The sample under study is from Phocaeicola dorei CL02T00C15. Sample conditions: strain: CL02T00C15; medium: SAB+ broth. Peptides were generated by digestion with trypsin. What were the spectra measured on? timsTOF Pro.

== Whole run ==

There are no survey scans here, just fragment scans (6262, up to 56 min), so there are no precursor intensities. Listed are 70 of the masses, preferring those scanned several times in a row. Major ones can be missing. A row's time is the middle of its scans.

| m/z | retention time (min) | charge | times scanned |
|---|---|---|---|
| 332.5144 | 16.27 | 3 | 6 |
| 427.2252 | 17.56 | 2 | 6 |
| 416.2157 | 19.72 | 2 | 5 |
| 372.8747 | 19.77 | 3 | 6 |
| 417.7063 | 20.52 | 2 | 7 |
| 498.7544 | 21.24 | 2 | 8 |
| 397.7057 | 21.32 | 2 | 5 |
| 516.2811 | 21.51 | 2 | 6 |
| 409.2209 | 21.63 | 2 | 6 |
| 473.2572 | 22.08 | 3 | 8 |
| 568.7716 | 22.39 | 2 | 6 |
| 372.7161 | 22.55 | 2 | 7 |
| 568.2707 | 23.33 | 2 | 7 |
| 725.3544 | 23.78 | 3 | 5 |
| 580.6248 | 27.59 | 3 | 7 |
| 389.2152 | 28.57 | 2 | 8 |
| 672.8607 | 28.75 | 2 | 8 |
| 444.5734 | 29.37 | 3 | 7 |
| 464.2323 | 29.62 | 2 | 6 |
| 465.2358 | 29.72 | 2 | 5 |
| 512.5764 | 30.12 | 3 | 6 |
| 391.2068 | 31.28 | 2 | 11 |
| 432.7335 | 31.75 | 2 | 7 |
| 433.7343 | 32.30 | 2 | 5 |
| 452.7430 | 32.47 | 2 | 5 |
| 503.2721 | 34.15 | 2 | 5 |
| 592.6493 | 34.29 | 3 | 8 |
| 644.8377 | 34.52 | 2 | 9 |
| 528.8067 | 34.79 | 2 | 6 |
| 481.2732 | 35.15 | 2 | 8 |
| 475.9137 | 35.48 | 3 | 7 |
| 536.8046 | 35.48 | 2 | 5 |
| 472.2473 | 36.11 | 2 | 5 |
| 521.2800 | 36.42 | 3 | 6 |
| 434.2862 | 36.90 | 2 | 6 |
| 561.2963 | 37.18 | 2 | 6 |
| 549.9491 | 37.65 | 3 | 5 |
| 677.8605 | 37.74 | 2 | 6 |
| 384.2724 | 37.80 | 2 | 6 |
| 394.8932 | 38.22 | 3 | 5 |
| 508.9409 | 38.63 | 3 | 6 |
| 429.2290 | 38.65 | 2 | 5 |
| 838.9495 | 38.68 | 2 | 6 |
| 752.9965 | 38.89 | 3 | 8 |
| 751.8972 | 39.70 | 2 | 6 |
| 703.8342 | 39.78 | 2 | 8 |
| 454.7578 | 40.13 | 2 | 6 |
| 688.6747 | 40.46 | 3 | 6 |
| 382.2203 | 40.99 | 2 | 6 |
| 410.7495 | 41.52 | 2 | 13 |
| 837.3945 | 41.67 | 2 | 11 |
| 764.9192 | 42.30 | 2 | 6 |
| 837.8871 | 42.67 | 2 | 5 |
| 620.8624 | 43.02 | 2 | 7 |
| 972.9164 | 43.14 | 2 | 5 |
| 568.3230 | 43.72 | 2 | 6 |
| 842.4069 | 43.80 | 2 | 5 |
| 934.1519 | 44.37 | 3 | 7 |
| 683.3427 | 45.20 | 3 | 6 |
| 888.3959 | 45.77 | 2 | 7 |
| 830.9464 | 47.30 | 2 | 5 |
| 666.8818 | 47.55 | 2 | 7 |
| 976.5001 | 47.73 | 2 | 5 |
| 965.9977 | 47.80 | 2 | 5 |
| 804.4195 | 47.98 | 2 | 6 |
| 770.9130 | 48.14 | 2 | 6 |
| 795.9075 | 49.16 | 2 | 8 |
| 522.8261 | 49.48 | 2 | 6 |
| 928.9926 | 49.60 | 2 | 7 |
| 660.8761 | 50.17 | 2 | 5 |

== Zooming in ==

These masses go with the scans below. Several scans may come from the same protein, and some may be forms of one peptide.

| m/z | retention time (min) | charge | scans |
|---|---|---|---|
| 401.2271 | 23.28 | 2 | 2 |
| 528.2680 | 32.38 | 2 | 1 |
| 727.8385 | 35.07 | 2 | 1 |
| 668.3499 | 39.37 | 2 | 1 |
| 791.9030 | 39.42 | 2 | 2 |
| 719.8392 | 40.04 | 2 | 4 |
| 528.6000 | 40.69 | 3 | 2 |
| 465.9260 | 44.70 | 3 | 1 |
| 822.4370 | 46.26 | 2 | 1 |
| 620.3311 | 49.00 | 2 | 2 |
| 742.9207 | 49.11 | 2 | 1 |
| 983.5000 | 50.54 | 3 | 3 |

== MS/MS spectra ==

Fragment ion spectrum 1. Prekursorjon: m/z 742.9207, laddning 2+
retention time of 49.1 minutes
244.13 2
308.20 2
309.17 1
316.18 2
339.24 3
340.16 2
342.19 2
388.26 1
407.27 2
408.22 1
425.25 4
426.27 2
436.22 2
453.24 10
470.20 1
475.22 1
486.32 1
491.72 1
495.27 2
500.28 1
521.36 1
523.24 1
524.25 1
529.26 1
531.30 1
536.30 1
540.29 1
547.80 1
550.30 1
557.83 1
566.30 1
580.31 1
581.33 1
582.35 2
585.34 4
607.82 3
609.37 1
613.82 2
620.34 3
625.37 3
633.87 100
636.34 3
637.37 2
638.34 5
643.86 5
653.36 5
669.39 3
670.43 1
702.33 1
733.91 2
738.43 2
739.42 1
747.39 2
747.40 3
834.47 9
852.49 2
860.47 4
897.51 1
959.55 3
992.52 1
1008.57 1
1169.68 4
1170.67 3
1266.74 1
Peptide matches:
#1 FAPPLVITEEQLK, probability 0.99
From: ornithine aminotransferase (rocD, A0A076IMV9)
Peak assignments: 388.26 is y3, 747.39 is y6, 860.47 is y7, 959.55 is y8, 1169.68 is y10, 585.34 is y10^2+, 1266.74 is y11, 633.87 is y11^2+, 669.39 is y12^2+, 625.37 is b6, 733.91 is prec-H2O^2+, 308.20 is int PPL, 407.27 is int PPLV

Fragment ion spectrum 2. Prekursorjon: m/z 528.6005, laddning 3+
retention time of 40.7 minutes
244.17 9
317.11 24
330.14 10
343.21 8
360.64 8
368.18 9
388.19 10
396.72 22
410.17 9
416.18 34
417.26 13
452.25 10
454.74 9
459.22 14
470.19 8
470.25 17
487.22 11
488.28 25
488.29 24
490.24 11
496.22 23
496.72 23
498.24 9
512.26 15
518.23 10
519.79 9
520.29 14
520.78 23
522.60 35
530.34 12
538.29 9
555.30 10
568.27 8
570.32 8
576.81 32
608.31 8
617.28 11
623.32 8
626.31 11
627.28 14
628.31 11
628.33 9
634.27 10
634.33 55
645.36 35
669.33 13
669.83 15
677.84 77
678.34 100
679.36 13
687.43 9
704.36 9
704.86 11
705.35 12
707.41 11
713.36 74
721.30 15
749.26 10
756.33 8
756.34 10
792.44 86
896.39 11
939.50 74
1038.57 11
Peptide matches:
#1 GTASN[Deamidated]NVFFDINKR, probability 0.90
#2 GTASNN[Deamidated]VFFDINKR, probability 0.10
From: YncE family protein (KSU80_04200, A0AB35C4J6)
Peak assignments for the first candidate: 417.26 is y3, 530.34 is y4, 645.36 is y5, 792.44 is y6, 396.72 is y6^2+, 939.50 is y7, 470.25 is y7^2+, 1038.57 is y8, 519.79 is y8^2+, 576.81 is y9^2+, 634.33 is y10^2+, 677.84 is y11^2+, 713.36 is y12^2+, 705.35 is b13^2+, 669.33 is y11-NH3^2+, 704.36 is y12-H2O^2+, 704.86 is y12-NH3^2+, 627.28 is b7-H2O, 522.60 is prec-H2O^3+, 317.11 is int SN[Deamidated]N, 416.18 is int SN[Deamidated]NV, 669.83 is y11-NH3^2+ M+1, 678.34 is y11^2+ M+1

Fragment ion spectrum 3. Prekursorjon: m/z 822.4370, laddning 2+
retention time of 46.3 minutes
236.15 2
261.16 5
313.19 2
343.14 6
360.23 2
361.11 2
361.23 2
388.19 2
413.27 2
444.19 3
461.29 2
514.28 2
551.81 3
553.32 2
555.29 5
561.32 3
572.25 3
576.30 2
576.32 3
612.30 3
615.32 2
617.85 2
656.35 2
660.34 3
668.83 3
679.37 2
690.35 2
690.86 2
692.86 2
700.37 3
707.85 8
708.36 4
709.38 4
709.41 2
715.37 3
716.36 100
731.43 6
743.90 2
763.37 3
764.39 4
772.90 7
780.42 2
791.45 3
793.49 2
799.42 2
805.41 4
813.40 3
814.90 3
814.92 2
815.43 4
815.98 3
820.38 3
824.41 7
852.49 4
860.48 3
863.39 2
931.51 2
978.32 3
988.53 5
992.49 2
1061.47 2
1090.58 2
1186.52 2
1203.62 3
Peptide matches:
#1 VLPMNTGAEAVETALK, probability 0.99
From: ornithine aminotransferase (rocD, A0A076IMV9)
Peak assignments: 561.32 is y5, 731.43 is y7, 860.48 is y8, 931.51 is y9, 988.53 is y10, 1203.62 is y12, 716.36 is y14^2+, 772.90 is y15^2+, 555.29 is b5, 656.35 is b6, 707.85 is y14-NH3^2+, 764.39 is y15-NH3^2+, 343.14 is int PMN, 444.19 is int PMNT, 572.25 is int PMNTGA

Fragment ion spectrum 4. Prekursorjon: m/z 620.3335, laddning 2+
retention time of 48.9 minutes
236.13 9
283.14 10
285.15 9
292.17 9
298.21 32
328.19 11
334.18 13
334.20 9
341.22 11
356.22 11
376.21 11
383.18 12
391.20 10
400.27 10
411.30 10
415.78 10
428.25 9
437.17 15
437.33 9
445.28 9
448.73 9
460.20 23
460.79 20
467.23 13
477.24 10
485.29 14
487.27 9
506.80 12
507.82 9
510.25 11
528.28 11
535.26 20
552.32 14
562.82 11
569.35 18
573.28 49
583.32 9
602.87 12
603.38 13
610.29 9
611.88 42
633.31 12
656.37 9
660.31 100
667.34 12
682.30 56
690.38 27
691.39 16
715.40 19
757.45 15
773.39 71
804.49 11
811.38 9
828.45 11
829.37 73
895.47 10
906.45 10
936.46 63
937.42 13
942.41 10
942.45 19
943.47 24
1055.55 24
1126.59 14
Peptide matches:
#1 IALLFYADGEK, probability 0.99
From: Large ribosomal subunit protein uL2 (rplB, A0A5C6KWW5)
Peak assignments: 682.30 is y6, 829.37 is y7, 942.45 is y8, 1055.55 is y9, 528.28 is y9^2+, 1126.59 is y10, 298.21 is b3, 411.30 is b4, 811.38 is y7-H2O

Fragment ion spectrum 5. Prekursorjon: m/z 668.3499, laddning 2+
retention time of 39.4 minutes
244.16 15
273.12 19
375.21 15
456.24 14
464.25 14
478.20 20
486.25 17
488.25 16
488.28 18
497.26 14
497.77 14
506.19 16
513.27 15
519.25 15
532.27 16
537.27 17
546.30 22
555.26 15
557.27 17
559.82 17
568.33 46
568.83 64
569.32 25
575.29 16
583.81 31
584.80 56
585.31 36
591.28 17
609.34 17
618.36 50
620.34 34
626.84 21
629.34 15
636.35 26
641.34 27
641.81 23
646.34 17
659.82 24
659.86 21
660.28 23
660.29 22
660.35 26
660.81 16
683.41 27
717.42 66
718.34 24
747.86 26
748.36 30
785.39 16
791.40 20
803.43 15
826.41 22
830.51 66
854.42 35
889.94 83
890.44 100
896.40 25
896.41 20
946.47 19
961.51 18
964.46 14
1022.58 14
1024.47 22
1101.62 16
Peptide matches: no reliable match

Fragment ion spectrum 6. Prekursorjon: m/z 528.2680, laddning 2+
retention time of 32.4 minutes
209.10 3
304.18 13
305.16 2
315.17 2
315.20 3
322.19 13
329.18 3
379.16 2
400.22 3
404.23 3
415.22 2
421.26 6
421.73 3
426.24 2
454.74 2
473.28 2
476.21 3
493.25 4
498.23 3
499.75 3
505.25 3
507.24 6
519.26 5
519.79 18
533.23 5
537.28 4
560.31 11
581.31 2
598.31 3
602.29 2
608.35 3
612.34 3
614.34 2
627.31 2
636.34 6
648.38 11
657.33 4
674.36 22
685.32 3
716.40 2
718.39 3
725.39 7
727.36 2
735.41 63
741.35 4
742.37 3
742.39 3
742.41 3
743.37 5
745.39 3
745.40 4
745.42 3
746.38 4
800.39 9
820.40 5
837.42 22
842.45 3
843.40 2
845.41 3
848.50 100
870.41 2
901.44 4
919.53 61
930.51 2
Peptide matches:
#1 AFYNSQLGR, probability 0.90
From: ornithine aminotransferase (rocD, A0A076IMV9)
Peak assignments: 473.28 is y4, 560.31 is y5, 674.36 is y6, 837.42 is y7, 657.33 is y6-NH3, 820.40 is y7-NH3, 519.26 is prec-H2O^2+
Probably co-isolated: HALSQVVFR/2 at m/z 528.80, with 209.10 is b2, 322.19 is b3, 421.26 is y3, 537.28 is b5, 648.38 is y5, 735.41 is b7, 848.50 is y7, 919.53 is y8

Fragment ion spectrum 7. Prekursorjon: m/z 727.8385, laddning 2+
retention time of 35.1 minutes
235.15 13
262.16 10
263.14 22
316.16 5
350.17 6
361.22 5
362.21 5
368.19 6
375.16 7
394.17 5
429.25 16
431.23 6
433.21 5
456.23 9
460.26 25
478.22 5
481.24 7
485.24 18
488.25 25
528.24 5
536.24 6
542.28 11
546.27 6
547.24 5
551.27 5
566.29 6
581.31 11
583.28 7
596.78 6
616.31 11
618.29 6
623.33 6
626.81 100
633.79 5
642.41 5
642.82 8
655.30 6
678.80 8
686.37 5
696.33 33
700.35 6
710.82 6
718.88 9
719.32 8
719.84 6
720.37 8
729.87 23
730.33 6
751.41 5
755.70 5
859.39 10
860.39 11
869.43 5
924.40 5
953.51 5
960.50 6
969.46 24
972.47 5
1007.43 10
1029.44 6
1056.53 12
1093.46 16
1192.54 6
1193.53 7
Peptide matches:
#1 VYVSM[Oxidation]YDGYVSR, probability 0.99
From: YncE family protein (KSU80_04200, A0AB35C4J6)
Peak assignments: 262.16 is y2, 361.22 is y3, 581.31 is y5, 696.33 is y6, 859.39 is y7, 1093.46 is y9, 547.24 is y9^2+, 1192.54 is y10, 596.78 is y10^2+, 263.14 is b2, 362.21 is b3, 1193.53 is b10, 431.23 is b4-H2O, 235.15 is a2, 719.32 is prec-NH3^2+, 350.17 is int YVS

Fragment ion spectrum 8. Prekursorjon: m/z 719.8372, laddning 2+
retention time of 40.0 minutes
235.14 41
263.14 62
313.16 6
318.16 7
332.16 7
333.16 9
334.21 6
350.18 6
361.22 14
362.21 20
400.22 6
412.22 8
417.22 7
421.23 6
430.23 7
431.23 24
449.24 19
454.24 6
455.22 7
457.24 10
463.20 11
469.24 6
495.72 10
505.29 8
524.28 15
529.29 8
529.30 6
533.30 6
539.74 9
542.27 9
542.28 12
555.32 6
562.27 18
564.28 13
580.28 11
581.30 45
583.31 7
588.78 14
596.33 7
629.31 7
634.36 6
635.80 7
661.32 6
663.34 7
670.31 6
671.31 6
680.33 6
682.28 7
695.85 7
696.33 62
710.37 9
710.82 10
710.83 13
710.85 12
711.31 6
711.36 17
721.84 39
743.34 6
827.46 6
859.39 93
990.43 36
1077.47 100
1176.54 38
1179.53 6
Relative to scan 7, this peptide measures about 16.00 Da lighter. Recurring here: scan 7's b2, b3, y3, y5, y6 and y7. Moved by the same mass, divided by the ion's charge: scan 7's y9 to 1077.47, y10 to 1176.54, y10^2+ to 588.78.
Peptide matches:
#1 VYVSMYDGYVSR, probability 0.99
From: YncE family protein (KSU80_04200, A0AB35C4J6)
Peak assignments: 361.22 is y3, 524.28 is y4, 581.30 is y5, 696.33 is y6, 859.39 is y7, 990.43 is y8, 495.72 is y8^2+, 1077.47 is y9, 1176.54 is y10, 588.78 is y10^2+, 670.31 is y11^2+, 263.14 is b2, 362.21 is b3, 449.24 is b4, 580.28 is b5, 743.34 is b6, 564.28 is y5-NH3, 431.23 is b4-H2O, 562.27 is b5-H2O, 235.14 is a2, 334.21 is a3, 710.83 is prec-H2O^2+

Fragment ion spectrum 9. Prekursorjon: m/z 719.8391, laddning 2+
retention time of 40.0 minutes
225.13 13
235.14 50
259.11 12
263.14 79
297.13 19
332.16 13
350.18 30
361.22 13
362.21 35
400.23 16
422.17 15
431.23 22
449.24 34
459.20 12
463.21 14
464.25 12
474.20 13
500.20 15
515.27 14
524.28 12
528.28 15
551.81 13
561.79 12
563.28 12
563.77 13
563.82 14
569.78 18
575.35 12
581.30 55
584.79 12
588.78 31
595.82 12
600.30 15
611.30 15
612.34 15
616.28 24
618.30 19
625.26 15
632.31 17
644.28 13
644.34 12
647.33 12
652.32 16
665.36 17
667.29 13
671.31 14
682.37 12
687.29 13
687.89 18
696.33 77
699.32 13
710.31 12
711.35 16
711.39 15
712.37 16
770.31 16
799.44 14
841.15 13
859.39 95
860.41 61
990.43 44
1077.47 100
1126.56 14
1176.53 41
The same precursor as scan 8 and at about the same time. The peaks in common include that scan's y4, y5, y6, y7, y8, y9, y10 and y10^2+.
Peptide matches:
#1 VYVSMYDGYVSR, probability 0.99
From: YncE family protein (KSU80_04200, A0AB35C4J6)
Peak assignments: 361.22 is y3, 524.28 is y4, 581.30 is y5, 696.33 is y6, 859.39 is y7, 990.43 is y8, 1077.47 is y9, 1176.53 is y10, 588.78 is y10^2+, 263.14 is b2, 362.21 is b3, 449.24 is b4, 431.23 is b4-H2O, 235.14 is a2

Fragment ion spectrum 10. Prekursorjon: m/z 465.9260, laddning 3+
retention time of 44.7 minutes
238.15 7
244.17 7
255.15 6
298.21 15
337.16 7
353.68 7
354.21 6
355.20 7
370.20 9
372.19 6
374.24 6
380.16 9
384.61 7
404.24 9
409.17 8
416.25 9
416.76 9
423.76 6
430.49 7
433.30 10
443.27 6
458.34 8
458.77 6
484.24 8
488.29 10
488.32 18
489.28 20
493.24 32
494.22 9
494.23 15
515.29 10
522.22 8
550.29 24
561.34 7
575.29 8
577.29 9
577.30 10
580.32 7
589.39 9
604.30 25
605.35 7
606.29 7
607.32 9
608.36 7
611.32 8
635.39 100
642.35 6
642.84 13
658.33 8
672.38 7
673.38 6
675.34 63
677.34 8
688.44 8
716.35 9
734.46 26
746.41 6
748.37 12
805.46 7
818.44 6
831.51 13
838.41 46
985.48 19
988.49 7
Against scan 4, this peptide measures about 156.10 Da heavier. Recurring here: scan 4's b3. Moved by the same mass: that scan's y6 to 838.41 (y7 here), y7 to 985.48 (y8 here).
Peptide matches:
#1 IALLFYADGEKR, probability 0.99
From: Large ribosomal subunit protein uL2 (rplB, A0A5C6KWW5)
Peak assignments: 489.28 is y4, 604.30 is y5, 675.34 is y6, 838.41 is y7, 985.48 is y8, 493.24 is y8^2+, 298.21 is b3, 484.24 is y8-H2O^2+, 374.24 is int LLF

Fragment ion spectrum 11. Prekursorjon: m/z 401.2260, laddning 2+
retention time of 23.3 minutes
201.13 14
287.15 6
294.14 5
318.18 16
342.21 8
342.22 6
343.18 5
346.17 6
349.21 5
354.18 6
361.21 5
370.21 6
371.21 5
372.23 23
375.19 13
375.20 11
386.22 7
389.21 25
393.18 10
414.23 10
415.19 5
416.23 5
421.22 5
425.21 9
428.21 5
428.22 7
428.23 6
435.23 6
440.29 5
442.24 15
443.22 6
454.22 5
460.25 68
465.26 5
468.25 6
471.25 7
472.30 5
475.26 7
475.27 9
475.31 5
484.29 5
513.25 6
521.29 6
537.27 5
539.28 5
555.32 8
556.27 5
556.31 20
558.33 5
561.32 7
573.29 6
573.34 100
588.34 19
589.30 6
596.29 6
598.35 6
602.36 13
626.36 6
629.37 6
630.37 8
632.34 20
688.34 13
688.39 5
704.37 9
Peptide matches:
#1 DIIAANGK, probability 0.95
From: YncE family protein (KSU80_04200, A0AB35C4J6)
Peak assignments: 318.18 is y3, 389.21 is y4, 460.25 is y5, 573.34 is y6, 443.22 is y5-NH3, 556.31 is y6-NH3, 201.13 is a2

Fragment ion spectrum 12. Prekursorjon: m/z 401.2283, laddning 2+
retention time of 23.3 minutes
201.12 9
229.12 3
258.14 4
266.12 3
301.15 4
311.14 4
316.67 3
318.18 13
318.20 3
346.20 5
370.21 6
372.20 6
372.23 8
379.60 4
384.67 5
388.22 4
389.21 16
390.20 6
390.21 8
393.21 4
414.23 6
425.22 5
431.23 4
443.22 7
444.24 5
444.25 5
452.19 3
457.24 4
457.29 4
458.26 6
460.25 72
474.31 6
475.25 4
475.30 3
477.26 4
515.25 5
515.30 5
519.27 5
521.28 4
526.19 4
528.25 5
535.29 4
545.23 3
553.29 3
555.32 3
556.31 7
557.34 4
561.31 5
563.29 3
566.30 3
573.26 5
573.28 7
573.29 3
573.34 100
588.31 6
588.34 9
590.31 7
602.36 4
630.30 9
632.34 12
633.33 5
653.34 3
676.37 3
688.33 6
Same precursor as scan 11 and at about the same time. Recurring here: that scan's y3, y4, y5 and y6.
Peptide matches:
#1 DIIAANGK, probability 0.99
From: YncE family protein (KSU80_04200, A0AB35C4J6)
Peak assignments: 318.18 is y3, 389.21 is y4, 460.25 is y5, 573.34 is y6, 229.12 is b2, 301.15 is y3-NH3, 443.22 is y5-NH3, 556.31 is y6-NH3, 201.12 is a2, 370.21 is int IAAN

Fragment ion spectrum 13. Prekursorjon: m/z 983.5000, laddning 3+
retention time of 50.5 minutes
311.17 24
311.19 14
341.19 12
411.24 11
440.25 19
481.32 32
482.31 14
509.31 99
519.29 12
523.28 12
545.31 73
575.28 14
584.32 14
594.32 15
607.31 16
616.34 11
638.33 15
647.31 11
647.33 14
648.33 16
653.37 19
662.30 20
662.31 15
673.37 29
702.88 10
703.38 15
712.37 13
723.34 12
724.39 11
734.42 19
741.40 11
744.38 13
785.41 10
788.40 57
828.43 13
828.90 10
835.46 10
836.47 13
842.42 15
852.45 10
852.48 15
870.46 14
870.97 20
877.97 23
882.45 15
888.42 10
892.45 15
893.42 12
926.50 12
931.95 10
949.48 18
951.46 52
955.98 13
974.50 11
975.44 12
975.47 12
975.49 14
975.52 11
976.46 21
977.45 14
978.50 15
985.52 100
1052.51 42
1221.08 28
Peptide matches: unidentified

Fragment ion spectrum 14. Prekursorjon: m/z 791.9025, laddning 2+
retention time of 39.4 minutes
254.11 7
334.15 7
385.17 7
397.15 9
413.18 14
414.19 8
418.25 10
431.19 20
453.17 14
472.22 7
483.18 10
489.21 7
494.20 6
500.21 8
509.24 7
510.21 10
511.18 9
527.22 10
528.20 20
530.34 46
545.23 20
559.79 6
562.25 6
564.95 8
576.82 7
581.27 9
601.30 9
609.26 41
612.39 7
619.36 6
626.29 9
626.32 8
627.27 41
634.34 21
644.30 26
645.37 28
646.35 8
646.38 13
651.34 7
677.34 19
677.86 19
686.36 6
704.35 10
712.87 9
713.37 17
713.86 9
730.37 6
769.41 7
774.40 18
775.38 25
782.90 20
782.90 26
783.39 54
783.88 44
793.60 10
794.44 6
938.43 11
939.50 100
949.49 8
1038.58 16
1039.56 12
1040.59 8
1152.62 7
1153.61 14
Relative to scan 2, this peptide measures about 0.99 Da lighter. The peaks in common include that scan's y4, y5, y7, y8 and y9^2+. Shifted by that mass, divided by the ion's charge: scan 2's y12^2+ to 712.87.
Peptide matches:
#1 GTASNNVFFDINKR, probability 0.99
From: YncE family protein (KSU80_04200, A0AB35C4J6)
Peak assignments: 530.34 is y4, 645.37 is y5, 939.50 is y7, 1038.58 is y8, 1152.62 is y9, 576.82 is y9^2+, 712.87 is y12^2+, 431.19 is b5, 545.23 is b6, 644.30 is b7, 938.43 is b9, 704.35 is y12-NH3^2+, 413.18 is b5-H2O, 527.22 is b6-H2O, 528.20 is b6-NH3, 626.29 is b7-H2O, 627.27 is b7-NH3, 782.90 is prec-H2O^2+, 783.39 is prec-NH3^2+, 509.24 is int VFFD

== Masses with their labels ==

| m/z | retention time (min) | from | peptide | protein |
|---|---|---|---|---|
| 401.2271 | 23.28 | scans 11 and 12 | DIIAANGK | YncE family protein (A0AB35C4J6) |
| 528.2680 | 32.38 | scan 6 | AFYNSQLGR | rocD |
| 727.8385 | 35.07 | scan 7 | VYVSM[Oxidation]YDGYVSR | YncE family protein (A0AB35C4J6) |
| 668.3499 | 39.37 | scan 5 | not assigned | - |
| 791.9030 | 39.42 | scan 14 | GTASNNVFFDINKR | YncE family protein (A0AB35C4J6) |
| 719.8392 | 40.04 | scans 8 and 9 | VYVSMYDGYVSR | YncE family protein (A0AB35C4J6) |
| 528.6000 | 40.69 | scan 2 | GTASN[Deamidated]NVFFDINKR (site uncertain) | YncE family protein (A0AB35C4J6) |
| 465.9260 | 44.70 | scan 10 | IALLFYADGEKR | rplB |
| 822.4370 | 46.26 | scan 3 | VLPMNTGAEAVETALK | rocD |
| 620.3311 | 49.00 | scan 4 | IALLFYADGEK | rplB |
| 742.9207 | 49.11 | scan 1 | FAPPLVITEEQLK | rocD |
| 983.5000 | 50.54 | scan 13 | not assigned | - |

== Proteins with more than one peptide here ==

- Scans 1, 3 and 6: 3 peptides of ornithine aminotransferase (rocD, A0A076IMV9). These scans cover residues 81-89, 103-118 and 385-397 of its 411 residues.
- Scans 2, 7, 8, 9, 11, 12 and 14: 3 peptides of YncE family protein (KSU80_04200, A0AB35C4J6). These scans cover residues 82-95 and 147-166 of its 380 residues.
- Scans 4 and 10: 2 peptides of Large ribosomal subunit protein uL2 (rplB, A0A5C6KWW5). These scans cover residues 91-102 of its 273 residues.